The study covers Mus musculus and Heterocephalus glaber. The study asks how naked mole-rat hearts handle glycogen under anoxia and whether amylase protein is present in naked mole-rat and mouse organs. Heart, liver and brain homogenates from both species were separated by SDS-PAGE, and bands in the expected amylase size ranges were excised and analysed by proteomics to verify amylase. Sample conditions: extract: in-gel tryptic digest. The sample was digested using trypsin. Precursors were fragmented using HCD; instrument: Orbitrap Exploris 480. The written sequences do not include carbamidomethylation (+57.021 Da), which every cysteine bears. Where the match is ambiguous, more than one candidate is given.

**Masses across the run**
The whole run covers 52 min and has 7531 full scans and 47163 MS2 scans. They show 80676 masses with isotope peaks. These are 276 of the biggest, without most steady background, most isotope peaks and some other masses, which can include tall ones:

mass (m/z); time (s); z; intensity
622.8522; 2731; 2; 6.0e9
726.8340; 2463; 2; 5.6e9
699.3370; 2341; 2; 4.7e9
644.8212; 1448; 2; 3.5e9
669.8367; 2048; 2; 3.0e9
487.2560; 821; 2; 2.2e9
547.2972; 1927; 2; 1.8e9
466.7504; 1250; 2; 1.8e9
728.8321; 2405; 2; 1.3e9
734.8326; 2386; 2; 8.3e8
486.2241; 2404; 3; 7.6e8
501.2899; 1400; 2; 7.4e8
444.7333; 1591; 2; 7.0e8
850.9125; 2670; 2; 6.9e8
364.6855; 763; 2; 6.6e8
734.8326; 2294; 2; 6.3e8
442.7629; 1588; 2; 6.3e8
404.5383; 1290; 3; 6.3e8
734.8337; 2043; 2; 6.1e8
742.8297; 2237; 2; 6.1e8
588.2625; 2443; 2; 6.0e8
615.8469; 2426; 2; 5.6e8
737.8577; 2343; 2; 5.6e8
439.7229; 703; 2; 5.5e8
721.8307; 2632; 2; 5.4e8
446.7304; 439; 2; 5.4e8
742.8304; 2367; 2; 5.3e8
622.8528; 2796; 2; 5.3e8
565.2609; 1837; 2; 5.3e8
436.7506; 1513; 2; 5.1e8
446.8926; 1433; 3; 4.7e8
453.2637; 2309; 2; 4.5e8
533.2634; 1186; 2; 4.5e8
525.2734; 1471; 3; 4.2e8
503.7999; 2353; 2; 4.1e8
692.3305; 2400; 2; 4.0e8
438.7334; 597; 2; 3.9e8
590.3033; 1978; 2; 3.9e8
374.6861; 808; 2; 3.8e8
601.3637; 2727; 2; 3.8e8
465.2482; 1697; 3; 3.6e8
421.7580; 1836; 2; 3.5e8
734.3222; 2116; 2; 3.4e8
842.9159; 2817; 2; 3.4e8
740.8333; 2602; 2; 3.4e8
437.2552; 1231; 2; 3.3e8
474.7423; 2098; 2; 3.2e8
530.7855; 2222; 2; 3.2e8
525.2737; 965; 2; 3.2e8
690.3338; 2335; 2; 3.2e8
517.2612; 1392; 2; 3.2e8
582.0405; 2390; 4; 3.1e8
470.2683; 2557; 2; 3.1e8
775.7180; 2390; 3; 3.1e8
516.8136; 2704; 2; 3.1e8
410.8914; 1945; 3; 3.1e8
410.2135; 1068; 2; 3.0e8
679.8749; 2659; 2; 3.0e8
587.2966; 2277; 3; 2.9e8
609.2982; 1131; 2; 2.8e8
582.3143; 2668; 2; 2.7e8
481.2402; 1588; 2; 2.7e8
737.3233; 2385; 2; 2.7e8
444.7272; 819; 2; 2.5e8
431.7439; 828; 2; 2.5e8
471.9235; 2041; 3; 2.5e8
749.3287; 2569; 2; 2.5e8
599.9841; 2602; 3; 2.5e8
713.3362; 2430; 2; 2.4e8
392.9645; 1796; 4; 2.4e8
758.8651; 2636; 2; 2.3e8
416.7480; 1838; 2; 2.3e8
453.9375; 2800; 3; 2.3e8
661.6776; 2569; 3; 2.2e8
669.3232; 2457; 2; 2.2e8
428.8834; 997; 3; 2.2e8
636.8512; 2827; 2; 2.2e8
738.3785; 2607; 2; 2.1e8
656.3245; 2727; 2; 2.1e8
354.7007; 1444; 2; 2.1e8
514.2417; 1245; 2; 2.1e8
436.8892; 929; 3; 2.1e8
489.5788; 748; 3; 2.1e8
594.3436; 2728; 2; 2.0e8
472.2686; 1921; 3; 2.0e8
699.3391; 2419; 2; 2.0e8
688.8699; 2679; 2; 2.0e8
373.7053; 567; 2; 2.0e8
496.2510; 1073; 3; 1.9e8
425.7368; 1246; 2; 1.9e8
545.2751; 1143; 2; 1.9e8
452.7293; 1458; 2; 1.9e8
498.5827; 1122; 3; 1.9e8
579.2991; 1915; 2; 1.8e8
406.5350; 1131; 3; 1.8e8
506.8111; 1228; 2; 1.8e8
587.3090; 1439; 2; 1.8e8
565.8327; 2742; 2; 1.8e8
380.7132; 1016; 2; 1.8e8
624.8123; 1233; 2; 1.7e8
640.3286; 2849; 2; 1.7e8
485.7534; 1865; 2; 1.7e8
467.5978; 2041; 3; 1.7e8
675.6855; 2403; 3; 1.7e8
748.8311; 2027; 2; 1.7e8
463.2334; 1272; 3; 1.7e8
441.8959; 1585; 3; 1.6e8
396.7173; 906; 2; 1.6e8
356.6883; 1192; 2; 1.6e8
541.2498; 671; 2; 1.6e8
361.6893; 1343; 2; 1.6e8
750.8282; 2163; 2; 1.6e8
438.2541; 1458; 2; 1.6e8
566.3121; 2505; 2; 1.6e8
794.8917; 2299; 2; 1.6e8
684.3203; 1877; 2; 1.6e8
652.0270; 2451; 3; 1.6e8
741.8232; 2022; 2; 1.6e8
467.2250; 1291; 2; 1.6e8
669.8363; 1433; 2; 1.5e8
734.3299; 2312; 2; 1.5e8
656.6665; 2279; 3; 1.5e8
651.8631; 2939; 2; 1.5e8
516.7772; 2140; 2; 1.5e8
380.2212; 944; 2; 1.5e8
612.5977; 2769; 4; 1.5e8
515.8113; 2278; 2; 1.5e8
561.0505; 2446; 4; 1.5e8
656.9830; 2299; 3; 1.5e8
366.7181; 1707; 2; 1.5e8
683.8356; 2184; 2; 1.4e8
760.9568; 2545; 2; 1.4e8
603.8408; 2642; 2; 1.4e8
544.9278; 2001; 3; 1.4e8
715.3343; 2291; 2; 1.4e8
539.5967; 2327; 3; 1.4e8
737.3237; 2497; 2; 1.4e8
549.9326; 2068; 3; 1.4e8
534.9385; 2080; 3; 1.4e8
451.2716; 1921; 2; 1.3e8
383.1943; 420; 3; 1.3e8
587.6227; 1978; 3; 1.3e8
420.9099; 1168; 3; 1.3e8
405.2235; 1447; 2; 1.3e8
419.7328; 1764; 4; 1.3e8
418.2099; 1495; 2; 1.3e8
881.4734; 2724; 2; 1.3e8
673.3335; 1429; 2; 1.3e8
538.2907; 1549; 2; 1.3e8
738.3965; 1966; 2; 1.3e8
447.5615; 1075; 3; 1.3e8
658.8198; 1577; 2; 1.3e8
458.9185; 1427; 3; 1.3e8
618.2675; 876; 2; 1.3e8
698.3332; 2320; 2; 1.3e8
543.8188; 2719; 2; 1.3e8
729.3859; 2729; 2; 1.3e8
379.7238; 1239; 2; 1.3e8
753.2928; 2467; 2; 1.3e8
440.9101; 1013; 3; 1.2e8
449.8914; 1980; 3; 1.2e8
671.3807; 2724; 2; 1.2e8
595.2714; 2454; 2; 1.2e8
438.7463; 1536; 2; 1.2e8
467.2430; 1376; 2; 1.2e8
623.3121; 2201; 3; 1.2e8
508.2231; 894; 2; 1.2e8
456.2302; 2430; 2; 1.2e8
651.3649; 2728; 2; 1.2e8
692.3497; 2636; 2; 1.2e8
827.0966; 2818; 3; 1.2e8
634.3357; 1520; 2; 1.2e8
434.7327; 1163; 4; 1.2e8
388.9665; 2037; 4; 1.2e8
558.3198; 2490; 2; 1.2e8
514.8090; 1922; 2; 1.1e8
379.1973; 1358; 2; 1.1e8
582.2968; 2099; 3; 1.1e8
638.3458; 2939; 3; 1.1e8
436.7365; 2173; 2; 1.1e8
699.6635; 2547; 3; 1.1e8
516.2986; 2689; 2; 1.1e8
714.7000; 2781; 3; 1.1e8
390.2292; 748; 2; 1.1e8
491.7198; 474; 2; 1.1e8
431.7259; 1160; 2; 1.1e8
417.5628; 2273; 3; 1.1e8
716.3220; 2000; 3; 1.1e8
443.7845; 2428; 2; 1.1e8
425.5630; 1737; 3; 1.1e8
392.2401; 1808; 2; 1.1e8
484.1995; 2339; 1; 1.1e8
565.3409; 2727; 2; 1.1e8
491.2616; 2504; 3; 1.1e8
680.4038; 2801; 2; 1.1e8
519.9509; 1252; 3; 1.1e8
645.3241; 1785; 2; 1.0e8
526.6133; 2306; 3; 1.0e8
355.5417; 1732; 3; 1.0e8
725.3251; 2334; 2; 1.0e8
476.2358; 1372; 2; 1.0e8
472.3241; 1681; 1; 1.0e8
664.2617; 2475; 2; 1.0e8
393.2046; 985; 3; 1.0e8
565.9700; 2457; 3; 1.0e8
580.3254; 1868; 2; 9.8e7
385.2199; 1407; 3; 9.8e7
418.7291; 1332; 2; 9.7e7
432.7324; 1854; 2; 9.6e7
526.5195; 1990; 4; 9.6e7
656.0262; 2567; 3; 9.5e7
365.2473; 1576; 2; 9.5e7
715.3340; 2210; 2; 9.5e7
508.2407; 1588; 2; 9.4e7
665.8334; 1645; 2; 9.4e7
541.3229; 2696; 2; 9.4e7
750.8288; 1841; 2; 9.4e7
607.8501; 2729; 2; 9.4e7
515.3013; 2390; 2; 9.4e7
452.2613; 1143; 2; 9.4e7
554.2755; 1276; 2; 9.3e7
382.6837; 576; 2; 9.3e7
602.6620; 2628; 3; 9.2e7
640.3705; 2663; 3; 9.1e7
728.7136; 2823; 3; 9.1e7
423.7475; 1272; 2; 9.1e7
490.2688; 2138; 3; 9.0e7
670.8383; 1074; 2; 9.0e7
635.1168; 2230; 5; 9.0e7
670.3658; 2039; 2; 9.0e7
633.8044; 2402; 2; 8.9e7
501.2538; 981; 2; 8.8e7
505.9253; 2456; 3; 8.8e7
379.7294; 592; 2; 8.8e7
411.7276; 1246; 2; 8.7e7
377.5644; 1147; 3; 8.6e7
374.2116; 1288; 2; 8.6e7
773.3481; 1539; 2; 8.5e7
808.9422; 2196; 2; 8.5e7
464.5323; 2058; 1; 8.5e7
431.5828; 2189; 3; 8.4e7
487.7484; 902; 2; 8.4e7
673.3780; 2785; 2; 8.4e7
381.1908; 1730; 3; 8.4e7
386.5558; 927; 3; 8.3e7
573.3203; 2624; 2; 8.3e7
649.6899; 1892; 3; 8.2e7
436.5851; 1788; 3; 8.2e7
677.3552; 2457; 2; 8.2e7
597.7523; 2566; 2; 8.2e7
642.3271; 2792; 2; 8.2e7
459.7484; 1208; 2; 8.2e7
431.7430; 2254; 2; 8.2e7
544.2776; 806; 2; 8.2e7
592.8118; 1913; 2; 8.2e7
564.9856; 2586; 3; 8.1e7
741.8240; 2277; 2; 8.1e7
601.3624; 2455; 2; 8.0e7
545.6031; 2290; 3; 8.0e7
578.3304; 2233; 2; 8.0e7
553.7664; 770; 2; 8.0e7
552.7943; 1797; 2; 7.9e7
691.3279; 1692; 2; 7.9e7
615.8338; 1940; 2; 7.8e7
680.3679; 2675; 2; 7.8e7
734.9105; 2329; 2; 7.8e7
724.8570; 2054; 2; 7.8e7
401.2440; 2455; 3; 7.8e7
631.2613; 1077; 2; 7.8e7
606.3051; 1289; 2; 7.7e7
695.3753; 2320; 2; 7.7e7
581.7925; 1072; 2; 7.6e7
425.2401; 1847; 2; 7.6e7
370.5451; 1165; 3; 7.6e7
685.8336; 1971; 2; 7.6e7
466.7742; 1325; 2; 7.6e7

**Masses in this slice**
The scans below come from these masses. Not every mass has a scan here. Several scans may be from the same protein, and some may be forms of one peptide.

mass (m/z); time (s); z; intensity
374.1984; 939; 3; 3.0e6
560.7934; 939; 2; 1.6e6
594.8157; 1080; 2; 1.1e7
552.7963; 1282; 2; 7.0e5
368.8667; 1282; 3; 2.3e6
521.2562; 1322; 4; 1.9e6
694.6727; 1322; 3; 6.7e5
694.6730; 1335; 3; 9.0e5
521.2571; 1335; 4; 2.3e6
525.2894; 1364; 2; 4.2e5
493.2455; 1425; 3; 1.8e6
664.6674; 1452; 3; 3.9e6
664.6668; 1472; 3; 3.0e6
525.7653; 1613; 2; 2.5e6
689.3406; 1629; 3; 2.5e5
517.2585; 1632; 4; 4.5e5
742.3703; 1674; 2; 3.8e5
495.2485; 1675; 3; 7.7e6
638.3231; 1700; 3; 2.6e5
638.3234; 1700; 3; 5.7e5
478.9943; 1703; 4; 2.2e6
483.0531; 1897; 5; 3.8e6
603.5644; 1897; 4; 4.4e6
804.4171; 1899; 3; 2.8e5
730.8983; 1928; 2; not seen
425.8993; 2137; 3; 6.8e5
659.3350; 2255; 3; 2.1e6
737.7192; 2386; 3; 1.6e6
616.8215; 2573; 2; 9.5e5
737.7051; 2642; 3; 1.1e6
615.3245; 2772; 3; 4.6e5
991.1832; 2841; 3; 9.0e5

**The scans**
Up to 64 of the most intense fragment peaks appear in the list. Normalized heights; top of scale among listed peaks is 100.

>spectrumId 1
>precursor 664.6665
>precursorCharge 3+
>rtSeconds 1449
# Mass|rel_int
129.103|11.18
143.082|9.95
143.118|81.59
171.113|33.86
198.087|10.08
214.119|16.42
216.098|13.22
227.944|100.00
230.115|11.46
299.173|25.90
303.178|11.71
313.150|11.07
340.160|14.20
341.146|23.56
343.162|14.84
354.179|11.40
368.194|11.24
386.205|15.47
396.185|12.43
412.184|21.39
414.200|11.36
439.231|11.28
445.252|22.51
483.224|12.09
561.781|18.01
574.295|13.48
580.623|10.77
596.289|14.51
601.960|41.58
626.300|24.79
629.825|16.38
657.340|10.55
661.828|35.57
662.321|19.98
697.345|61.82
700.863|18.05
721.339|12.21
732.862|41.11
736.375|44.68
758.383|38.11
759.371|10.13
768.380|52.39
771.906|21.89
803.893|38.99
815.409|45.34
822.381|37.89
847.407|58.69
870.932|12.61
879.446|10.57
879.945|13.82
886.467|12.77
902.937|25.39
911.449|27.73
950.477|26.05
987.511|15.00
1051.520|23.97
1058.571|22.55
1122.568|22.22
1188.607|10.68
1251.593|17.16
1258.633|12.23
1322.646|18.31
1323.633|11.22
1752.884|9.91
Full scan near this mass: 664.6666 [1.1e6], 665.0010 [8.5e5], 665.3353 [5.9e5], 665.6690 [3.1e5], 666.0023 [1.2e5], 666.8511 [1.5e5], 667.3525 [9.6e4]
Interpreted peaks: [(303.178, "y3 +AGR"), (445.252, "y5 +AA"), (574.295, "y6 +E"), (721.339, "y7 +M[+15.9949]"), (822.381, "y8 +T"), (950.477, "y9 +K"), (1051.520, "y10 +T"), (1122.568, "y11 +A"), (561.781, "y11^2"), (1251.593, "y12 +E"), (626.300, "y12^2"), (1322.646, "y13 +A"), (661.828, "y13^2"), (697.345, "y14^2 +A"), (732.862, "y15^2 +A"), (768.380, "y16^2 +A"), (803.893, "y17^2 +A"), (847.407, "y18^2 +S"), (911.449, "y19^2 +Q"), (171.113, "b2 +AV"), (299.173, "b3 +Q"), (386.205, "b4 +S"), (758.383, "y8-CH4SO"), (629.825, "y13-CH4SO^2"), (700.863, "y15-CH4SO^2"), (759.371, "y16-H2O^2"), (879.446, "y19-CH4SO^2"), (902.937, "y19-NH3^2"), (368.194, "b4-H2O"), (439.231, "b5-H2O"), (143.118, "a2"), (143.082, "internal AA"), (198.087, "internal QS-H2O"), (214.119, "internal AAA"), (216.098, "internal QS"), (230.115, "internal SAA"), (343.162, "internal AAAE"), (879.945, "y19-CH4SO^2+i")]
Candidates:
  AVQSAAAAAEATKTM[+15.9949]EAAAGR [99%]

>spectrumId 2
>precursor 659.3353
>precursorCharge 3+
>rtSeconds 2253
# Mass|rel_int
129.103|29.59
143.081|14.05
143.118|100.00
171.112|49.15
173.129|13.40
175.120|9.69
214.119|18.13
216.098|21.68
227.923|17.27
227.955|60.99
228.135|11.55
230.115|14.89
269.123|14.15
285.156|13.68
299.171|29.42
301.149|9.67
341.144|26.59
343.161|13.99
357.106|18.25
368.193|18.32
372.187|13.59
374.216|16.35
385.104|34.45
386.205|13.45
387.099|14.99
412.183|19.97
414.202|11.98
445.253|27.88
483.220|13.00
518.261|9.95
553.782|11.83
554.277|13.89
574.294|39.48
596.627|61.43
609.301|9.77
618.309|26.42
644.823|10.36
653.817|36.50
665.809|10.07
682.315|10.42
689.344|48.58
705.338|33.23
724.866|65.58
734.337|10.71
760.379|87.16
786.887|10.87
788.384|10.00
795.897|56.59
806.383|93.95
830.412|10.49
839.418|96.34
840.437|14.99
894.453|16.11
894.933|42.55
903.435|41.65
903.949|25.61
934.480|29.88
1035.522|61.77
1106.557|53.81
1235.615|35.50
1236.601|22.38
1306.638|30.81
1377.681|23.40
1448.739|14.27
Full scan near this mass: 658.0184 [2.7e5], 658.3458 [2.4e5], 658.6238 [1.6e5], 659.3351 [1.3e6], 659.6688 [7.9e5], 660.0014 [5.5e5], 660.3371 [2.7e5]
Compared with scan 1, the neutral mass is about 15.99 Da lighter. The peaks in common include that scan's b2, b3, b4, y5 and y6. Shifted by that mass: that scan's y7 to 705.338, y8 to 806.383, y9 to 934.480, y10 to 1035.522, y11 to 1106.557.
Interpreted peaks: [(175.120, "y1 +R"), (374.216, "y4 +AAG"), (445.253, "y5 +A"), (574.294, "y6 +E"), (705.338, "y7 +M"), (806.383, "y8 +T"), (934.480, "y9 +K"), (1035.522, "y10 +T"), (518.261, "y10^2"), (1106.557, "y11 +A"), (553.782, "y11^2"), (1235.615, "y12 +E"), (618.309, "y12^2"), (1306.638, "y13 +A"), (653.817, "y13^2"), (1377.681, "y14 +A"), (689.344, "y14^2"), (1448.739, "y15 +A"), (724.866, "y15^2"), (760.379, "y16^2 +A"), (795.897, "y17^2 +A"), (839.418, "y18^2 +S"), (903.435, "y19^2 +Q"), (171.112, "b2 +AV"), (299.171, "b3 +Q"), (386.205, "b4 +S"), (788.384, "y8-H2O"), (609.301, "y12-H2O^2"), (644.823, "y13-H2O^2"), (786.887, "y17-H2O^2"), (830.412, "y18-H2O^2"), (894.453, "y19-H2O^2"), (894.933, "y19-NH3^2"), (368.193, "b4-H2O"), (143.118, "a2"), (143.081, "internal AA"), (214.119, "internal AAA"), (216.098, "internal QS"), (228.135, "internal VQ"), (230.115, "internal SAA"), (285.156, "internal AAAA"), (301.149, "internal SAAA"), (343.161, "internal AAAE")]
Candidates:
  AVQSAAAAAEATKTMEAAAGR [99%]

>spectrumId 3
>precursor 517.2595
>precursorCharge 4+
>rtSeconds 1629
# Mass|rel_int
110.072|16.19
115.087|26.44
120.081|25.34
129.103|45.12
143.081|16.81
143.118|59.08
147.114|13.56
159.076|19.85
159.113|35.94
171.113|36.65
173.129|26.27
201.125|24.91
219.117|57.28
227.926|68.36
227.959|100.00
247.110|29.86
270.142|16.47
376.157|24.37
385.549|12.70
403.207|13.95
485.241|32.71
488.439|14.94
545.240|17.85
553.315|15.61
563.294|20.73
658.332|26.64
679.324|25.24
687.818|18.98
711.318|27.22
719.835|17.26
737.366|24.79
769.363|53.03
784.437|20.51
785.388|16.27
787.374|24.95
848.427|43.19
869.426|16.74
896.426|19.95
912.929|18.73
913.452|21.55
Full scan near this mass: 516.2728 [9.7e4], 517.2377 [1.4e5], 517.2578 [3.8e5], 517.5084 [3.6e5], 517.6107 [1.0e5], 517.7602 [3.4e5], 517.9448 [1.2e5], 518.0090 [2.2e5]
Interpreted peaks: [(147.114, "y1 +K"), (553.315, "y4 +KMF"), (403.207, "y6^2 +HD"), (719.835, "y11^2"), (769.363, "y12^2 +V"), (869.426, "y14^2 +SI"), (912.929, "y15^2 +S"), (171.113, "b2 +VA"), (129.103, "y1-H2O"), (711.318, "y11-NH3^2"), (737.366, "y12-CH4SO^2"), (143.118, "a2"), (110.072, "immonium H"), (120.081, "immonium F")]
Candidates:
  VAASSIVQM[+15.9949]KDDHDKMFK [85%]

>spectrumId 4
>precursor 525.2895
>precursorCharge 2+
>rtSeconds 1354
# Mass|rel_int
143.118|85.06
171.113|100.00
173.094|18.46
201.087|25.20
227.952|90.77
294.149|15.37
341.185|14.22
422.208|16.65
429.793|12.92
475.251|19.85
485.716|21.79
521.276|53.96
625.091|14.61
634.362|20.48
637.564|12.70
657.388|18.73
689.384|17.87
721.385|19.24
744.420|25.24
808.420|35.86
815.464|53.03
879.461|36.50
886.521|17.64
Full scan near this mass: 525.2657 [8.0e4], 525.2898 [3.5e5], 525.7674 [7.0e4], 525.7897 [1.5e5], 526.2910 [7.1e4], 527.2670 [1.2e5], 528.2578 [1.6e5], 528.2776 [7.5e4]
Interpreted peaks: [(294.149, "y2 +M[+15.9949]K"), (422.208, "y3 +Q"), (521.276, "y4 +V"), (634.362, "y5 +I"), (721.385, "y6 +S"), (808.420, "y7 +S"), (879.461, "y8 +A"), (171.113, "b2 +VA"), (815.464, "y8-CH4SO"), (143.118, "a2")]
Candidates:
  VAASSIVQM[+15.9949]K [99%]

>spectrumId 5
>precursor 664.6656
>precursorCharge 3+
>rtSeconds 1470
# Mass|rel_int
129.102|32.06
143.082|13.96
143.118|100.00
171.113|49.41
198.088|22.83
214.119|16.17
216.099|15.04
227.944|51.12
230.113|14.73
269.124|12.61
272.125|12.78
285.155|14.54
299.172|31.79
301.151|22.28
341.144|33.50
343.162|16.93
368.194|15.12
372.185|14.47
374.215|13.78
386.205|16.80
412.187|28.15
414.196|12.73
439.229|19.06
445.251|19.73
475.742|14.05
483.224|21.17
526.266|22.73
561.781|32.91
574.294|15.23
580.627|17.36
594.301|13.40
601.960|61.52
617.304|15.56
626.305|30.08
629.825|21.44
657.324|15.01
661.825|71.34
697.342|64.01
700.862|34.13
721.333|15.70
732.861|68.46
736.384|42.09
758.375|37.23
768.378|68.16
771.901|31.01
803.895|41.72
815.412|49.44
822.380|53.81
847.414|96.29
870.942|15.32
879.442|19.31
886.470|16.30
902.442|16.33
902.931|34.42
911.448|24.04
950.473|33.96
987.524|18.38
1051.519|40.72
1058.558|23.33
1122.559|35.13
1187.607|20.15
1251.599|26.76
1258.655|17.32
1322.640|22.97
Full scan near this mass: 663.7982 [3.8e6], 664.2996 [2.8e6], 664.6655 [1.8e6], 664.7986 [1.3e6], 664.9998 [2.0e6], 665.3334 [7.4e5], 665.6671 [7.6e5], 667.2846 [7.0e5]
The same precursor as scan 1 and at about the same time. Shared peaks include that scan's y13, y13^2, y14^2, y15^2, y16^2, y17^2, y18^2 and y19^2.
Interpreted peaks: [(374.215, "y4"), (445.251, "y5 +A"), (574.294, "y6 +E"), (721.333, "y7 +M[+15.9949]"), (822.380, "y8 +T"), (950.473, "y9 +K"), (475.742, "y9^2"), (1051.519, "y10 +T"), (526.266, "y10^2"), (1122.559, "y11 +A"), (561.781, "y11^2"), (1251.599, "y12 +E"), (626.305, "y12^2"), (1322.640, "y13 +A"), (661.825, "y13^2"), (697.342, "y14^2 +A"), (732.861, "y15^2 +A"), (768.378, "y16^2 +A"), (803.895, "y17^2 +A"), (847.414, "y18^2 +S"), (911.448, "y19^2 +Q"), (171.113, "b2 +AV"), (299.172, "b3 +Q"), (386.205, "b4 +S"), (886.470, "y9-CH4SO"), (987.524, "y10-CH4SO"), (1058.558, "y11-CH4SO"), (1187.607, "y12-CH4SO"), (594.301, "y12-CH4SO^2"), (617.304, "y12-H2O^2"), (629.825, "y13-CH4SO^2"), (700.862, "y15-CH4SO^2"), (736.384, "y16-CH4SO^2"), (771.901, "y17-CH4SO^2"), (815.412, "y18-CH4SO^2"), (879.442, "y19-CH4SO^2"), (902.442, "y19-H2O^2"), (902.931, "y19-NH3^2"), (368.194, "b4-H2O"), (439.229, "b5-H2O"), (143.118, "a2"), (143.082, "internal AA"), (198.088, "internal QS-H2O"), (214.119, "internal AAA"), (216.099, "internal QS"), (230.113, "internal SAA"), (272.125, "internal AAE"), (285.155, "internal AAAA"), (301.151, "internal SAAA"), (343.162, "internal AAAE")]
Candidates:
  AVQSAAAAAEATKTM[+15.9949]EAAAGR [99%]

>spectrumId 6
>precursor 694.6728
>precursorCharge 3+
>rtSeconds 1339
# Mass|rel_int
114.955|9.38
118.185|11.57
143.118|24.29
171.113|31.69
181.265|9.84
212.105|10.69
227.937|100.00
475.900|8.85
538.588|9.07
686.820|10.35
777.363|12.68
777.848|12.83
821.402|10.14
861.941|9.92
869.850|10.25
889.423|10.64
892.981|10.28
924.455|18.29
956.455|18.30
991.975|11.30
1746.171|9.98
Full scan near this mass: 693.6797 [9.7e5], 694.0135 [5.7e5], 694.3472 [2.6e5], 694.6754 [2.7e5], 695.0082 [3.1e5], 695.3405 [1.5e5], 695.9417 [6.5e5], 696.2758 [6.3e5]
Interpreted peaks: [(821.402, "y6"), (777.363, "y12^2"), (956.455, "y16^2"), (991.975, "y17^2 +A"), (171.113, "b2 +VA"), (924.455, "y16-CH4SO^2"), (143.118, "a2")]
Candidates:
  VAASSIVQM[+15.9949]KDDHDKM[+15.9949]FK [60%]

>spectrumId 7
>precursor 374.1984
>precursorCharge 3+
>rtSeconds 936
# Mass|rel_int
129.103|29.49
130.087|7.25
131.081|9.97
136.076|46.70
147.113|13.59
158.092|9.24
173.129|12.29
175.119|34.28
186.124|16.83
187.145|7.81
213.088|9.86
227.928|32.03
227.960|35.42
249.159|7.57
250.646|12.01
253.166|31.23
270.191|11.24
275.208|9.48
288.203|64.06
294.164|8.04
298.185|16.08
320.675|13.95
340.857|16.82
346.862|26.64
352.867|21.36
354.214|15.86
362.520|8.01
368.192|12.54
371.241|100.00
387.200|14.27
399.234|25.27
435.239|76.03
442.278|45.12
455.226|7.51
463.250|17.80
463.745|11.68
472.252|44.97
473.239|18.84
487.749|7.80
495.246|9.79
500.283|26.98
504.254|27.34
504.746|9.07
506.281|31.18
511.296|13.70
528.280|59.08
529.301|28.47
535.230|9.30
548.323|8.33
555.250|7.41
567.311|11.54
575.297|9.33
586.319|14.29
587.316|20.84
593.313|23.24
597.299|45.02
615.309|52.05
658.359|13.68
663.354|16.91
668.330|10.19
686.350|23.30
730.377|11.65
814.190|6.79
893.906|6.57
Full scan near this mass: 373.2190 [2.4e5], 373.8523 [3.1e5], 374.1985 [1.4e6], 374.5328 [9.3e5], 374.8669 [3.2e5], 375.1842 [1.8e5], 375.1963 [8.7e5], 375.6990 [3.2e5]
Interpreted peaks: [(175.119, "y1 +R"), (288.203, "y2 +L"), (435.239, "y3 +M[+15.9949]"), (506.281, "y4 +A"), (593.313, "y5 +S"), (504.254, "y8^2 +REE"), (270.191, "b2 +IR"), (399.234, "b3 +E"), (528.280, "b4 +E"), (615.309, "b5 +S"), (686.350, "b6 +A"), (158.092, "y1-NH3"), (442.278, "y4-CH4SO"), (575.297, "y5-H2O"), (472.252, "y8-CH4SO^2"), (495.246, "y8-H2O^2"), (253.166, "b2-NH3"), (597.299, "b5-H2O"), (668.330, "b6-H2O"), (371.241, "a3"), (500.283, "a4"), (587.316, "a5"), (352.867, "p-CH4SO^3"), (368.192, "p-H2O^3")]
Candidates:
  IREESAM[+15.9949]LR [99%]

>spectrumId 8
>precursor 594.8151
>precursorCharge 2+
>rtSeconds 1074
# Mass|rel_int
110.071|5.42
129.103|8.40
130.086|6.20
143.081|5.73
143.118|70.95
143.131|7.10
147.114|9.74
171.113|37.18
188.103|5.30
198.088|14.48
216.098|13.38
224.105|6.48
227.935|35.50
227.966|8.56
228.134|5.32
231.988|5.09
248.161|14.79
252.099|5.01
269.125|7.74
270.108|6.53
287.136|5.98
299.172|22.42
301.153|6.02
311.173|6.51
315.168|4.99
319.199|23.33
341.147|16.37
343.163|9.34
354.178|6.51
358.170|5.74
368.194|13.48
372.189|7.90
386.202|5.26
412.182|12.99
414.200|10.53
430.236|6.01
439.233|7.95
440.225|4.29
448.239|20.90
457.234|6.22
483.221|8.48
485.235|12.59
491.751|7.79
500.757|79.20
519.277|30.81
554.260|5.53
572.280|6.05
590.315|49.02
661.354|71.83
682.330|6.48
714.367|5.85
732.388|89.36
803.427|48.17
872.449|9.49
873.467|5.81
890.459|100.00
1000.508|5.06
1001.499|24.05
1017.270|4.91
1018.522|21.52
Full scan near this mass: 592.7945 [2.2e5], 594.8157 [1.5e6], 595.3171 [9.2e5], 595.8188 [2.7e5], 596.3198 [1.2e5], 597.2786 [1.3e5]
Relative to scan 2, this peptide measures about 787.37 Da lighter. Shared peaks include that scan's b2, b3 and b4. Shifted by that mass: that scan's y9 to 147.114 (y1 here), y10 to 248.161 (y2 here), y12 to 448.239 (y4 here), y13 to 519.277 (y5 here), y14 to 590.315 (y6 here).
Interpreted peaks: [(147.114, "y1 +K"), (248.161, "y2 +T"), (319.199, "y3 +A"), (448.239, "y4 +E"), (519.277, "y5 +A"), (590.315, "y6 +A"), (661.354, "y7 +A"), (732.388, "y8 +A"), (803.427, "y9 +A"), (890.459, "y10 +S"), (1018.522, "y11 +Q"), (171.113, "b2 +AV"), (299.172, "b3 +Q"), (386.202, "b4 +S"), (129.103, "y1-H2O"), (130.086, "y1-NH3"), (430.236, "y4-H2O"), (872.449, "y10-H2O"), (1000.508, "y11-H2O"), (1001.499, "y11-NH3"), (500.757, "y11-H2O^2"), (368.194, "b4-H2O"), (439.233, "b5-H2O"), (143.118, "a2"), (143.081, "internal AA"), (188.103, "internal QS-CO"), (198.088, "internal QS-H2O"), (216.098, "internal QS"), (228.134, "internal VQ"), (269.125, "internal QSA-H2O"), (287.136, "internal QSA"), (301.153, "internal SAAA"), (315.168, "internal VQS"), (343.163, "internal AAAE"), (358.170, "internal QSAA")]
Candidates:
  AVQSAAAAAEATK [99%]

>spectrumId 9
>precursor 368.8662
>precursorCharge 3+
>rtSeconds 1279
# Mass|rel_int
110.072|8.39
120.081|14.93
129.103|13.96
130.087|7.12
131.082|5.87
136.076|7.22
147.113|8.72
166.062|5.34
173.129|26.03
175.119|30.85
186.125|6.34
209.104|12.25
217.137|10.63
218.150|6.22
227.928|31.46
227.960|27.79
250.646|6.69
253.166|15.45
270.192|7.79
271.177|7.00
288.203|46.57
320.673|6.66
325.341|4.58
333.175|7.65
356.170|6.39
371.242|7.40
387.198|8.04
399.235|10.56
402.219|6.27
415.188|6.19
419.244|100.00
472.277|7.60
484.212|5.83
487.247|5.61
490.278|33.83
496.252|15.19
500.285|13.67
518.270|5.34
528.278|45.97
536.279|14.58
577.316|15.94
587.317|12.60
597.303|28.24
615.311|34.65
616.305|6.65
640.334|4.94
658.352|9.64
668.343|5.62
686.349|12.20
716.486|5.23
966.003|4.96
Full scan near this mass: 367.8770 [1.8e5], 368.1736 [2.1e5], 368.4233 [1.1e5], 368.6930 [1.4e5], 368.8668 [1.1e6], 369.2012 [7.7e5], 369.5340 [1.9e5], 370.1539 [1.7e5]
Compared with scan 7, the neutral mass is about 16.00 Da lighter. Recurring here: scan 7's b2, b3, b4, b5, b6, y1 and y2. Moved by the same mass, divided by the ion's charge: scan 7's y3 to 419.244, y4 to 490.278, y5 to 577.316, y8^2 to 496.252.
Interpreted peaks: [(175.119, "y1 +R"), (288.203, "y2 +L"), (419.244, "y3 +M"), (490.278, "y4 +A"), (577.316, "y5 +S"), (496.252, "y8^2 +REE"), (270.192, "b2 +IR"), (399.235, "b3 +E"), (528.278, "b4 +E"), (615.311, "b5 +S"), (686.349, "b6 +A"), (271.177, "y2-NH3"), (402.219, "y3-NH3"), (487.247, "y8-H2O^2"), (253.166, "b2-NH3"), (597.303, "b5-H2O"), (668.343, "b6-H2O"), (371.242, "a3"), (500.285, "a4"), (587.317, "a5"), (658.352, "a6")]
Candidates:
  IREESAMLR [99%]

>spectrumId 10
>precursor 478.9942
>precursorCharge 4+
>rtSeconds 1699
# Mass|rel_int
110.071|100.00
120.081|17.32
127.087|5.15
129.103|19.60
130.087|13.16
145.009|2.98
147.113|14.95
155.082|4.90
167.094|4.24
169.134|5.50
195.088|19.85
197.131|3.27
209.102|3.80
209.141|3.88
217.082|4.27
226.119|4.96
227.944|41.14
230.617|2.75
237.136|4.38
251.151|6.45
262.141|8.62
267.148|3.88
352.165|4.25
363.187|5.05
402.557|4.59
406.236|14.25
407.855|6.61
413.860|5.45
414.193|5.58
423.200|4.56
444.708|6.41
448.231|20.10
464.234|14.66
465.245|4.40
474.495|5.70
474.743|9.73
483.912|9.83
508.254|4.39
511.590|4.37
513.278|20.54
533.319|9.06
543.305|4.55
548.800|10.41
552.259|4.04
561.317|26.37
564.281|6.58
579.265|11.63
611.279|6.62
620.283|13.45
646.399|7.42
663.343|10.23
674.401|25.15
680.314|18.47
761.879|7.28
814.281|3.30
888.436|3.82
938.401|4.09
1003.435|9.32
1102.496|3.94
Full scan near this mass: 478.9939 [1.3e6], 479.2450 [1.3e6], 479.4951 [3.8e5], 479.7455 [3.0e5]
Interpreted peaks: [(147.113, "y1 +K"), (262.141, "y2 +D"), (363.187, "y3 +T"), (464.234, "y4 +T"), (579.265, "y5 +D"), (680.314, "y6 +T"), (444.708, "y8^2 +AH"), (1003.435, "y9 +D"), (1102.496, "y10 +V"), (620.283, "y11^2 +H"), (413.860, "y11^3"), (761.879, "y14^2 +GLL"), (508.254, "y14^3"), (195.088, "b2 +HG"), (448.231, "b5 +PVG"), (561.317, "b6 +L"), (674.401, "b7 +L"), (406.236, "b8^2 +H"), (513.278, "b10^2 +VD"), (548.800, "b11^2 +A"), (483.912, "b14^3 +HTD"), (129.103, "y1-H2O"), (130.087, "y1-NH3"), (611.279, "y11-H2O^2"), (543.305, "b6-H2O"), (167.094, "a2"), (533.319, "a6"), (474.495, "p-H2O^4"), (474.743, "p-NH3^4"), (127.087, "internal GP-CO"), (155.082, "internal GP"), (209.102, "internal AH"), (209.141, "internal HV-CO"), (217.082, "internal TD"), (237.136, "internal HV"), (251.151, "internal LH"), (352.165, "internal HVD"), (423.200, "internal HVDA"), (465.245, "internal LHVD"), (110.071, "immonium H"), (414.193, "y11^3+i")]
Candidates:
  HGPVGLLHVDAHTDTTDK [99%]

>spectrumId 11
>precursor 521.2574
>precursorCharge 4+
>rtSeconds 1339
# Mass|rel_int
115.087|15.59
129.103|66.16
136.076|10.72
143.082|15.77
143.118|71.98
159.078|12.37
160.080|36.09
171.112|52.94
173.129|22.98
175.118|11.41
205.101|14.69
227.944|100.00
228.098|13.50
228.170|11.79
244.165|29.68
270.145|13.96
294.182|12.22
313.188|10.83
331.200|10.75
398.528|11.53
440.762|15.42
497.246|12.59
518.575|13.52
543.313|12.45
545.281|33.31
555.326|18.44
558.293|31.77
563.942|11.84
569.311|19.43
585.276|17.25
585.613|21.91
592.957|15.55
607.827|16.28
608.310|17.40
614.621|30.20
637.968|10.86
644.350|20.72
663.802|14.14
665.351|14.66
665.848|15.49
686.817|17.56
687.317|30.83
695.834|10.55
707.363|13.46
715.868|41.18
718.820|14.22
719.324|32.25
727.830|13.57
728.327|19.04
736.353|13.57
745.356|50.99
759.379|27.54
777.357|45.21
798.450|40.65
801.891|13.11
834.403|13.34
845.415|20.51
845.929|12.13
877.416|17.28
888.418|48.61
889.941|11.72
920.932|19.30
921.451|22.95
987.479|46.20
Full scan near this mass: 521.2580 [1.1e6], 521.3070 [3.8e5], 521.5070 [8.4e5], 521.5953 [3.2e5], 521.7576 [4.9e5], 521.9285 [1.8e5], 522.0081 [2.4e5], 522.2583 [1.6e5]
Compared with scan 3, this peptide measures about 15.99 Da heavier. The peaks in common include that scan's b2. Moved by the same mass, divided by the ion's charge: scan 3's y4 to 569.311, y11^2 to 727.830, y12^2 to 777.357, y14^2 to 877.416, y15^2 to 920.932.
Interpreted peaks: [(294.182, "y2 +FK"), (569.311, "y4 +KM[+15.9949]"), (727.830, "y11^2"), (777.357, "y12^2 +V"), (518.575, "y12^3"), (877.416, "y14^2 +SI"), (585.276, "y14^3"), (920.932, "y15^2 +S"), (637.968, "y16^3 +A"), (171.112, "b2 +VA"), (129.103, "y1-H2O"), (718.820, "y11-H2O^2"), (745.356, "y12-CH4SO^2"), (845.415, "y14-CH4SO^2"), (143.118, "a2"), (585.613, "y14^3+i"), (728.327, "y11^2+i")]
Candidates:
  VAASSIVQM[+15.9949]KDDHDKM[+15.9949]FK [90%]

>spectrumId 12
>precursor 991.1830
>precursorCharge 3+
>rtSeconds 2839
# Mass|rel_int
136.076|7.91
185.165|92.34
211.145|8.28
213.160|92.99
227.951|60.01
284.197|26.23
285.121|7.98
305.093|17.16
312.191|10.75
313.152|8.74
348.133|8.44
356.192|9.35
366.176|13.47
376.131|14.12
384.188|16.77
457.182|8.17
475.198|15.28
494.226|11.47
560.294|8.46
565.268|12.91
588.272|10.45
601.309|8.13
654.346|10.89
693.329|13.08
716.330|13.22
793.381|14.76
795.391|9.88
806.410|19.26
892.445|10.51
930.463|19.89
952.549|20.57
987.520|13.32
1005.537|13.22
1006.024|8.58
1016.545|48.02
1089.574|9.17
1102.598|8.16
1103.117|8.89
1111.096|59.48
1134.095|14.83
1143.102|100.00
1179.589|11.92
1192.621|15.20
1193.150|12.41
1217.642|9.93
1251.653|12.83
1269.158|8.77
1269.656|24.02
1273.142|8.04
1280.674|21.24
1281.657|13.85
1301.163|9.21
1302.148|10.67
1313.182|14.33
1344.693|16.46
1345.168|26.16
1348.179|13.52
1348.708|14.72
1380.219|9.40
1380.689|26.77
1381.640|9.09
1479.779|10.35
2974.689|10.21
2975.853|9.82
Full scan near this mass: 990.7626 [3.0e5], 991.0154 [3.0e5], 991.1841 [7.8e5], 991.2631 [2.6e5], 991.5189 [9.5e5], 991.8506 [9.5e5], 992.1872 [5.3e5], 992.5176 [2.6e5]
Interpreted peaks: [(494.226, "y4"), (565.268, "y5 +A"), (693.329, "y6 +Q"), (806.410, "y7 +L"), (1016.545, "y9 +PI"), (1179.589, "y10 +Y"), (1280.674, "y11 +T"), (987.520, "y18^2"), (1143.102, "y21^2 +PLT"), (1192.621, "y22^2 +V"), (1301.163, "y24^2 +GC"), (1344.693, "y25^2 +S"), (1380.219, "y26^2 +A"), (213.160, "b2 +IV"), (284.197, "b3 +A"), (588.272, "b6 +SGC"), (1313.182, "b25^2"), (1348.708, "b26^2 +A"), (952.549, "y9-CH4SO"), (1111.096, "y21-CH4SO^2"), (1134.095, "y21-H2O^2"), (1269.158, "y24-CH4SO^2"), (185.165, "a2"), (211.145, "internal PL"), (305.093, "internal SGC"), (312.191, "internal PLT"), (376.131, "internal ASGC"), (136.076, "immonium Y"), (1269.656, "y24-CH4SO^2+i")]
Candidates:
  IVASGCVPLTLGGDHTITYPILQAM[+15.9949]AEK [99%]

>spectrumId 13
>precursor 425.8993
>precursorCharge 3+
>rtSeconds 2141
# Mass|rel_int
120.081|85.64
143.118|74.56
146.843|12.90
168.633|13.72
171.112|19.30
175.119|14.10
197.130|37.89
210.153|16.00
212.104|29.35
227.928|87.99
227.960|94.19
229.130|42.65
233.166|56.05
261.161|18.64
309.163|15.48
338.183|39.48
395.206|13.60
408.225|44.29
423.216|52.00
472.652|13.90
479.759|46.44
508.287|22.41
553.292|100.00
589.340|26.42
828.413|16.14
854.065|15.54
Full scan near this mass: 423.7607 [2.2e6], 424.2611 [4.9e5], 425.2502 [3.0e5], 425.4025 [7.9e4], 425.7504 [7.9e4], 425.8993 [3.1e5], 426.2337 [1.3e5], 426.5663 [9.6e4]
Interpreted peaks: [(175.119, "y1 +R"), (309.163, "y5^2"), (423.216, "y7^2 +LD"), (479.759, "y8^2 +I"), (553.292, "y9^2 +F"), (171.112, "b2 +AV"), (143.118, "a2"), (233.166, "internal FI-CO"), (261.161, "internal FI"), (120.081, "immonium F")]
Candidates:
  AVFILDNDGRR [90%]

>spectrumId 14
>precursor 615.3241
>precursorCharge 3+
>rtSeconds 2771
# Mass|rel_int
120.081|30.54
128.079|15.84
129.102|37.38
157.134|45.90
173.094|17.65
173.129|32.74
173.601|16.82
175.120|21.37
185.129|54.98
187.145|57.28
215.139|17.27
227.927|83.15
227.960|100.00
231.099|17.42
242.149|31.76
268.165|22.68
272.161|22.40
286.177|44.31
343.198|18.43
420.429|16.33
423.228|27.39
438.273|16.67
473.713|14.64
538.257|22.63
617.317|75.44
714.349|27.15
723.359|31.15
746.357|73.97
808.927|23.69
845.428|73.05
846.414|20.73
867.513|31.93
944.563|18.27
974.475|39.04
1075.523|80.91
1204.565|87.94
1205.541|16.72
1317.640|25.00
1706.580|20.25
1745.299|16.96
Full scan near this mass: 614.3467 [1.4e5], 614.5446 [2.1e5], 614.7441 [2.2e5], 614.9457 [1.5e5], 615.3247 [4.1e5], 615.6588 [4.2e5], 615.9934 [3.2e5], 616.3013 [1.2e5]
Interpreted peaks: [(175.120, "y1 +R"), (423.228, "y3 +TF"), (617.317, "y5 +GH"), (746.357, "y6 +E"), (845.428, "y7 +V"), (974.475, "y8 +E"), (1075.523, "y9 +T"), (538.257, "y9^2"), (1204.565, "y10 +E"), (1317.640, "y11 +L"), (723.359, "y13^2 +GA"), (185.129, "b2 +LA"), (286.177, "b3 +T"), (714.349, "y13-H2O^2"), (268.165, "b3-H2O"), (438.273, "b5-H2O"), (157.134, "a2"), (173.094, "internal AT"), (187.145, "internal TL-CO"), (215.139, "internal TL"), (231.099, "internal ET"), (242.149, "internal LGA"), (272.161, "internal TLG"), (343.198, "internal ATLG"), (120.081, "immonium F")]
Candidates:
  LATLGALETEVEGHTFR [99%]

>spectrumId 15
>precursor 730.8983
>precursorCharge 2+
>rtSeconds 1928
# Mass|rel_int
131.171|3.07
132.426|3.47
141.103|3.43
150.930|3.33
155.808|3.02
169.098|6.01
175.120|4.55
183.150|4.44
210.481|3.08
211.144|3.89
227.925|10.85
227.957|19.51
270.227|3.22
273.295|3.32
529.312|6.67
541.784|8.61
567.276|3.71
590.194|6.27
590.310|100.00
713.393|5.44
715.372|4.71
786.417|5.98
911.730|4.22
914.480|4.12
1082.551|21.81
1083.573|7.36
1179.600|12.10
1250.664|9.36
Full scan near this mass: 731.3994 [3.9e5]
Interpreted peaks: [(175.120, "y1 +R"), (529.312, "y5"), (715.372, "y7 +GE"), (786.417, "y8 +A"), (914.480, "y9 +Q"), (1082.551, "y11 +PA"), (541.784, "y11^2"), (1179.600, "y12 +P"), (590.310, "y12^2"), (1250.664, "y13 +A"), (211.144, "b2 +IP"), (183.150, "a2"), (141.103, "internal PA-CO"), (169.098, "internal PA")]
Candidates:
  IPAPPAQAGEPSGLR [99%]

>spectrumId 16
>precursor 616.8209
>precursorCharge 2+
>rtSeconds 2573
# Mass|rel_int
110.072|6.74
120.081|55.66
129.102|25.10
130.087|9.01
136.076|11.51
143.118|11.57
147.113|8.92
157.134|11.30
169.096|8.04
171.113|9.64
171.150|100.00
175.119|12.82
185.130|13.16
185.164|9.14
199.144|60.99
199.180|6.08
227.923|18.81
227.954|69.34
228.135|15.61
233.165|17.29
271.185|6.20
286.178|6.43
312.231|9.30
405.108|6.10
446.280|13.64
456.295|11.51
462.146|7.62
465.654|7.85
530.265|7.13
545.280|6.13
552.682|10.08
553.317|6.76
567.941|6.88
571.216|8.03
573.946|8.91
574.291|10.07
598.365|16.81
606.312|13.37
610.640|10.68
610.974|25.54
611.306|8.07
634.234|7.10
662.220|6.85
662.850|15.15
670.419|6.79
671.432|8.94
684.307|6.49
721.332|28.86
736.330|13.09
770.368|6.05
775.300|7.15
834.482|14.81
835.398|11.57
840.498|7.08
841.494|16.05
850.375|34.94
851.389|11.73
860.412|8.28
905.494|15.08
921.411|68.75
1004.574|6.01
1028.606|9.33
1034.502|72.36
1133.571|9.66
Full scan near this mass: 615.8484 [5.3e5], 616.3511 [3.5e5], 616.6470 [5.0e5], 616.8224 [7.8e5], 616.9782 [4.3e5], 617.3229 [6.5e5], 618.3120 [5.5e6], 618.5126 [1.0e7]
Interpreted peaks: [(147.113, "y1 +K"), (446.280, "y3 +WL"), (606.312, "y4 +C"), (721.332, "y5 +D"), (850.375, "y6 +E"), (921.411, "y7 +A"), (1034.502, "y8 +L"), (1133.571, "y9 +V"), (199.144, "b2 +VV"), (312.231, "b3 +L"), (129.102, "y1-H2O"), (130.087, "y1-NH3"), (171.150, "a2"), (405.108, "internal EDC"), (462.146, "internal DCW")]
Candidates:
  VVLAEDCWLK [99%]

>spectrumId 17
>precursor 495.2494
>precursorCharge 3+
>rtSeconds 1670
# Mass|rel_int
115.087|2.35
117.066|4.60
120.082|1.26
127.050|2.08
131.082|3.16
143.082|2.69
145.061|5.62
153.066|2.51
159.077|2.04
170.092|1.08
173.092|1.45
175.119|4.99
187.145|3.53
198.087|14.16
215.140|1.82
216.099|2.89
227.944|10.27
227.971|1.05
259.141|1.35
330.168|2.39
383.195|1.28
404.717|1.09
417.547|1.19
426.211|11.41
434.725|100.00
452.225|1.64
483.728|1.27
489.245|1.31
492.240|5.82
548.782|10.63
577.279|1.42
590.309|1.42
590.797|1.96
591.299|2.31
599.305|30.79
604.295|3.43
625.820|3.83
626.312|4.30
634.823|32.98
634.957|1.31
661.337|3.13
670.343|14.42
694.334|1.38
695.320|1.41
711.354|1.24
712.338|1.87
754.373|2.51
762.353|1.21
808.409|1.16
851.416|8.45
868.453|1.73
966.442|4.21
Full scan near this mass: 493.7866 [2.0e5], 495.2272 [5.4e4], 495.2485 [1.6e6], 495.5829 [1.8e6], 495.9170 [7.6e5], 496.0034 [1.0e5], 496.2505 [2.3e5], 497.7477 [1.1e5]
Interpreted peaks: [(175.119, "y1 +R"), (452.225, "y3 +YN"), (868.453, "y6 +PYR"), (434.725, "y6^2"), (492.240, "y7^2 +D"), (548.782, "y8^2 +L"), (599.305, "y9^2 +T"), (634.823, "y10^2 +A"), (670.343, "y11^2 +A"), (145.061, "b2 +GS"), (216.099, "b3 +A"), (591.299, "y4-NH3"), (851.416, "y6-NH3"), (426.211, "y6-NH3^2"), (966.442, "y7-NH3"), (483.728, "y7-NH3^2"), (590.797, "y9-NH3^2"), (625.820, "y10-H2O^2"), (626.312, "y10-NH3^2"), (661.337, "y11-H2O^2"), (127.050, "b2-H2O"), (198.087, "b3-H2O"), (117.066, "a2"), (489.245, "p-H2O^3"), (115.087, "internal AA-CO"), (131.082, "internal SA-CO"), (143.082, "internal AA"), (159.077, "internal SA"), (173.092, "internal AT"), (187.145, "internal TL-CO"), (215.140, "internal TL"), (330.168, "internal TLD"), (694.334, "internal PYRYN")]
Candidates:
  GSAATLDPYRYNR [99%]

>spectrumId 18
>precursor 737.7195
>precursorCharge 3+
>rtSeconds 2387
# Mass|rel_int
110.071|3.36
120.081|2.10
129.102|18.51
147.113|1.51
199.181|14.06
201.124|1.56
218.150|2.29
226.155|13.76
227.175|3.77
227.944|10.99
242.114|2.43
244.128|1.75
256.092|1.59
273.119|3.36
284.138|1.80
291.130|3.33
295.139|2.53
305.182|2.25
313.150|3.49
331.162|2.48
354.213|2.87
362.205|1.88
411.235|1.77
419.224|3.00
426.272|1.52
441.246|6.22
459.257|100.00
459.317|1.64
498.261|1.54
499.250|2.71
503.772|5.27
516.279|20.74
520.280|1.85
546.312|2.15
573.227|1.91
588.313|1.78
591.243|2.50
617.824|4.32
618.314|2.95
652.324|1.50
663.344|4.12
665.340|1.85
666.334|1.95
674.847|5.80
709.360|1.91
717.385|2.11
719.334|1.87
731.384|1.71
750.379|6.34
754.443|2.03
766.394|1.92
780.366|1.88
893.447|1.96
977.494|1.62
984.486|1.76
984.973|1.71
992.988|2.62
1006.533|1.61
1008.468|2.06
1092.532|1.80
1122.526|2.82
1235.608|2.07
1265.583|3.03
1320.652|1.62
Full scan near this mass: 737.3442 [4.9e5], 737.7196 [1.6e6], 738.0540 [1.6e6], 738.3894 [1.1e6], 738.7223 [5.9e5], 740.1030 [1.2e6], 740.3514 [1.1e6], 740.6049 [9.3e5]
Interpreted peaks: [(291.130, "y3 +QGS"), (419.224, "y4 +K"), (516.279, "y5 +P"), (663.344, "y6 +F"), (750.379, "y7 +S"), (977.494, "y9 +NI"), (1092.532, "y10 +D"), (1320.652, "y12 +DL"), (992.988, "y18^2"), (227.175, "b2 +II"), (754.443, "b7"), (1006.533, "b9 +HD"), (503.772, "b9^2"), (617.824, "b11^2 +LD"), (674.847, "b12^2 +N"), (731.384, "b13^2 +I"), (273.119, "y3-H2O"), (498.261, "y5-H2O"), (499.250, "y5-NH3"), (984.486, "y18-NH3^2"), (666.334, "b12-NH3^2"), (766.394, "b14-NH3^2"), (199.181, "a2"), (354.213, "internal PKQ"), (411.235, "internal PKQG"), (110.071, "immonium H"), (120.081, "immonium F")]
Candidates:
  IIDKNGIHDLDNISFPKQGS [99%]

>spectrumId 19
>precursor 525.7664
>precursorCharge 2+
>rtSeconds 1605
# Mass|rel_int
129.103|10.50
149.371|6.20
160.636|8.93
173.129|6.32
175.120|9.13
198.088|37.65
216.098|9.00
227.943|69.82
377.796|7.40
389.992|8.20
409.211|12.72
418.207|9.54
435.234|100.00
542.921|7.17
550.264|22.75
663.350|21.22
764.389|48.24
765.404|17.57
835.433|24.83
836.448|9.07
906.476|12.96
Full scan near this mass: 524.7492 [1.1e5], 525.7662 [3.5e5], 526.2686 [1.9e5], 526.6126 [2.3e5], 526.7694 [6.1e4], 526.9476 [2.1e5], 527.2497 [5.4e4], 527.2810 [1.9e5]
Compared with scan 17, the neutral mass is about 433.21 Da lighter. The peaks in common include that scan's b3 and y1. Shifted by that mass: scan 17's y6 to 435.234 (y3 here).
Interpreted peaks: [(175.120, "y1 +R"), (435.234, "y3 +PY"), (550.264, "y4 +D"), (663.350, "y5 +L"), (764.389, "y6 +T"), (835.433, "y7 +A"), (906.476, "y8 +A"), (216.098, "b3 +GSA"), (418.207, "y3-NH3"), (409.211, "y7-H2O^2"), (198.088, "b3-H2O")]
Candidates:
  GSAATLDPYR [99%]

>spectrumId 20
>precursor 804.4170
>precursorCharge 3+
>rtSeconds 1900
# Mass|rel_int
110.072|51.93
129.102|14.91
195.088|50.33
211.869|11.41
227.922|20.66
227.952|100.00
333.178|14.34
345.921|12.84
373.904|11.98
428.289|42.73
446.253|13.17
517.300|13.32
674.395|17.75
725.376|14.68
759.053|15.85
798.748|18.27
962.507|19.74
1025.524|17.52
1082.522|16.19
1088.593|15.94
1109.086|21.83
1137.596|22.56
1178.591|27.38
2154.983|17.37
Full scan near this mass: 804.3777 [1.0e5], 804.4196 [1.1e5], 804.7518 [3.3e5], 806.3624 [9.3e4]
Against scan 10, this peptide measures about 498.28 Da heavier. Shared peaks include that scan's b2 and b7. Moved by the same mass: scan 10's y4 to 962.507 (y9 here), y6 to 1178.591 (y11 here).
Interpreted peaks: [(333.178, "y3 +GEK"), (517.300, "y5 +AL"), (962.507, "y9"), (1178.591, "y11 +TD"), (1109.086, "y21^2"), (1137.596, "y22^2 +G"), (195.088, "b2 +HG"), (674.395, "b7"), (725.376, "b14^2"), (129.102, "y1-H2O"), (798.748, "p-NH3^3"), (110.072, "immonium H")]
Candidates:
  HGPVGLLHVDAHTDTTDKALGEK [90%]

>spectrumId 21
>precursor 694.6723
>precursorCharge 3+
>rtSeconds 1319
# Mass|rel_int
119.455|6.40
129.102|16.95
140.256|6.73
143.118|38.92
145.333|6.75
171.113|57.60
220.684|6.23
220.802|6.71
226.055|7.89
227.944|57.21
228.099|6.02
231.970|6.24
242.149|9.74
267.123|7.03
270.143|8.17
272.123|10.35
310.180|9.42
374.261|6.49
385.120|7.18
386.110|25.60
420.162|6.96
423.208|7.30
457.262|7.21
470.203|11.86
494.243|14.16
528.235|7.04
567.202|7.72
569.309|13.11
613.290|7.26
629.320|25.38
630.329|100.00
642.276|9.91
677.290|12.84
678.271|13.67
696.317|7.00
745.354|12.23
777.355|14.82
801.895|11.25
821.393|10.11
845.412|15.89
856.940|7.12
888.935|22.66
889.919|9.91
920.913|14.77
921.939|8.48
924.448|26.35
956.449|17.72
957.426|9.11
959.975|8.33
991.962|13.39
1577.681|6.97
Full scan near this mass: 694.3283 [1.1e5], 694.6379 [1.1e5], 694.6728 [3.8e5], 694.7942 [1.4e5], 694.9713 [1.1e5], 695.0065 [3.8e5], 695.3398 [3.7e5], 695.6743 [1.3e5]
Same neutral mass as scan 11, at another charge and at about the same time. The peaks in common include that scan's b2, y4 and y12^2.
Interpreted peaks: [(569.309, "y4"), (821.393, "y6 +HD"), (777.355, "y12^2"), (956.449, "y16^2"), (991.962, "y17^2 +A"), (171.113, "b2 +VA"), (242.149, "b3 +A"), (129.102, "y1-H2O"), (423.208, "y3-H2O"), (745.354, "y12-CH4SO^2"), (924.448, "y16-CH4SO^2"), (143.118, "a2")]
Candidates:
  VAASSIVQM[+15.9949]KDDHDKM[+15.9949]FK [90%]

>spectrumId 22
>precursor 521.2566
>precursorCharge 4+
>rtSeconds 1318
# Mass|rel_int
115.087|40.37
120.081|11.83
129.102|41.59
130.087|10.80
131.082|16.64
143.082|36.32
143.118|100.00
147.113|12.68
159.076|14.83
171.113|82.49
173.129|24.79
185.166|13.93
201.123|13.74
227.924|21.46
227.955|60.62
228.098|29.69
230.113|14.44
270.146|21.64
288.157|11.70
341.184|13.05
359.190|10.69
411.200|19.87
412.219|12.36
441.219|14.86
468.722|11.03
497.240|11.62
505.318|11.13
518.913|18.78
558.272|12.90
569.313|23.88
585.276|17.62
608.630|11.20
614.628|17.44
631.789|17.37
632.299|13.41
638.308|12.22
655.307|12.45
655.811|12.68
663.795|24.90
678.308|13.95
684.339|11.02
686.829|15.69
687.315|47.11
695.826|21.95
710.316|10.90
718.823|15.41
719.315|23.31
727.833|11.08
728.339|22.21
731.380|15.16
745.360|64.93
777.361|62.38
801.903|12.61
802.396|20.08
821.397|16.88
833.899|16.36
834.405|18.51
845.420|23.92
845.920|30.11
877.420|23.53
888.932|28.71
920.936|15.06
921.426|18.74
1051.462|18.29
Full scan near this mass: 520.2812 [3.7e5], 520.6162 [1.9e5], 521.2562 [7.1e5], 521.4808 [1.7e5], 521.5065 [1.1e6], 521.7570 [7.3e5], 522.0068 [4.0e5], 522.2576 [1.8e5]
The same neutral mass as scan 21, in a different charge state and at about the same time. The peaks in common include that scan's b2, y4, y6 and y12^2.
Interpreted peaks: [(147.113, "y1 +K"), (441.219, "y3 +M[+15.9949]F"), (569.313, "y4 +K"), (684.339, "y5 +D"), (821.397, "y6 +H"), (411.200, "y6^2"), (468.722, "y7^2 +D"), (1051.462, "y8 +D"), (663.795, "y10^2 +M[+15.9949]K"), (727.833, "y11^2 +Q"), (777.361, "y12^2 +V"), (833.899, "y13^2 +I"), (877.420, "y14^2 +S"), (585.276, "y14^3"), (920.936, "y15^2 +S"), (171.113, "b2 +VA"), (129.102, "y1-H2O"), (130.087, "y1-NH3"), (505.318, "y4-CH4SO"), (695.826, "y11-CH4SO^2"), (718.823, "y11-H2O^2"), (719.315, "y11-NH3^2"), (745.360, "y12-CH4SO^2"), (801.903, "y13-CH4SO^2"), (845.420, "y14-CH4SO^2"), (888.932, "y15-CH4SO^2"), (143.118, "a2"), (230.113, "internal AAS"), (270.146, "internal SSI-H2O"), (288.157, "internal SSI"), (120.081, "immonium F"), (834.405, "y13^2+i"), (845.920, "y14-CH4SO^2+i")]
Candidates:
  VAASSIVQM[+15.9949]KDDHDKM[+15.9949]FK [99%]

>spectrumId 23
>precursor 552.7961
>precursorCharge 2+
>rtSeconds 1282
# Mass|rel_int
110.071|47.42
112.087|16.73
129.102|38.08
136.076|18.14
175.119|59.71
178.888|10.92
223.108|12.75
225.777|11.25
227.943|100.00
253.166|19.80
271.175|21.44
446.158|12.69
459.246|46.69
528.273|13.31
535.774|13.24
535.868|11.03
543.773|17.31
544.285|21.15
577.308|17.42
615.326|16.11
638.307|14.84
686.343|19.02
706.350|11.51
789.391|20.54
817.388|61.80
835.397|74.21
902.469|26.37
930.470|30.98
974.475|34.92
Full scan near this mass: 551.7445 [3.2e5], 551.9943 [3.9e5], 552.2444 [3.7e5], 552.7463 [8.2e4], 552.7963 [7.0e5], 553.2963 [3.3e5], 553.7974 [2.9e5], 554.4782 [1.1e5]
Same neutral mass as scan 9, at another charge and at about the same time. Recurring here: scan 9's b4, b6, y1 and y5.
Interpreted peaks: [(175.119, "y1 +R"), (577.308, "y5"), (706.350, "y6 +E"), (835.397, "y7 +E"), (528.273, "b4"), (686.343, "b6 +SA"), (817.388, "b7 +M"), (930.470, "b8 +L"), (271.175, "y2-NH3"), (974.475, "y8-NH3"), (253.166, "b2-NH3"), (789.391, "a7"), (902.469, "a8"), (544.285, "p-NH3^2"), (112.087, "immonium R-NH3")]
Candidates:
  IREESAMLR [99%]

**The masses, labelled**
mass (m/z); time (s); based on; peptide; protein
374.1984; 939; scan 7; IREESAM[+15.9949]LR; Agmat
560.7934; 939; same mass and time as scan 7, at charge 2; IREESAM[+15.9949]LR; Agmat
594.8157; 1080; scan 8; AVQSAAAAAEATK; Tkfc
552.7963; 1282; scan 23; IREESAMLR; Agmat
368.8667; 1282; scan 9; IREESAMLR; Agmat
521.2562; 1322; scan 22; VAASSIVQM[+15.9949]KDDHDKM[+15.9949]FK; Psmb2
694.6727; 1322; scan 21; VAASSIVQM[+15.9949]KDDHDKM[+15.9949]FK; Psmb2
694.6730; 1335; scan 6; VAASSIVQM[+15.9949]KDDHDKM[+15.9949]FK (uncertain); Psmb2, if the peptide is right
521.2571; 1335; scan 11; VAASSIVQM[+15.9949]KDDHDKM[+15.9949]FK; Psmb2
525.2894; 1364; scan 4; VAASSIVQM[+15.9949]K; Psmb2
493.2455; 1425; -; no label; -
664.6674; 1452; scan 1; AVQSAAAAAEATKTM[+15.9949]EAAAGR; Tkfc
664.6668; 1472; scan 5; AVQSAAAAAEATKTM[+15.9949]EAAAGR; Tkfc
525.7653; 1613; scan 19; GSAATLDPYR; Agmat
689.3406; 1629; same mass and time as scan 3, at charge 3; VAASSIVQM[+15.9949]KDDHDKMFK; Psmb2
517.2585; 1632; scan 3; VAASSIVQM[+15.9949]KDDHDKMFK; Psmb2
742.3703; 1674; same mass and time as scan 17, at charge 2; GSAATLDPYRYNR; Agmat
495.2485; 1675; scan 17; GSAATLDPYRYNR; Agmat
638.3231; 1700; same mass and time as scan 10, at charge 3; HGPVGLLHVDAHTDTTDK; Agmat
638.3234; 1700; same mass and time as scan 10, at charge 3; HGPVGLLHVDAHTDTTDK; Agmat
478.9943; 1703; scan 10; HGPVGLLHVDAHTDTTDK; Agmat
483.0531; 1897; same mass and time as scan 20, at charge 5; HGPVGLLHVDAHTDTTDKALGEK; Agmat
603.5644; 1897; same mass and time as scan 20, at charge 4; HGPVGLLHVDAHTDTTDKALGEK; Agmat
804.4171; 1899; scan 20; HGPVGLLHVDAHTDTTDKALGEK; Agmat
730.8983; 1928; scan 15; IPAPPAQAGEPSGLR; Copz2
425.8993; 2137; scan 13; AVFILDNDGRR; Copz2
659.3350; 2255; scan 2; AVQSAAAAAEATKTMEAAAGR; Tkfc
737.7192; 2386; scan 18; IIDKNGIHDLDNISFPKQGS; Psmb2
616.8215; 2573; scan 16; VVLAEDCWLK; Agmat
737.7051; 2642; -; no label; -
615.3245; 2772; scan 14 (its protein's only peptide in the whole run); LATLGALETEVEGHTFR; ENTPD5 (rests on one peptide)
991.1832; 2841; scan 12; IVASGCVPLTLGGDHTITYPILQAM[+15.9949]AEK; Agmat

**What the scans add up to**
- Scans 1, 2, 5 and 8: 2 peptides of Triokinase/FMN cyclase (Tkfc, A0AAX6QS14, Heterocephalus glaber). These scans cover residues 524-544 of its 579 residues.
- Scans 3, 4, 11, 18, 21 and 22: 3 peptides of Proteasome subunit beta (Psmb2, G5C6E5, Heterocephalus glaber). These scans cover residues 20-37 and 182-201 of its 201 residues. Scan 6 may belong here too.
- Scans 7, 9, 10, 12, 16, 17, 19, 20 and 23: 7 peptides of Guanidino acid hydrolase, mitochondrial (Agmat, G5BRT0, Heterocephalus glaber). These scans cover residues 85-93, 136-186, 214-226 and 232-241 of its 340 residues.
- Scans 13 and 15: 2 peptides of Coatomer subunit zeta (Copz2, A0AAX6REL5, Heterocephalus glaber). These scans cover residues 23-37 and 48-58 of its 244 residues.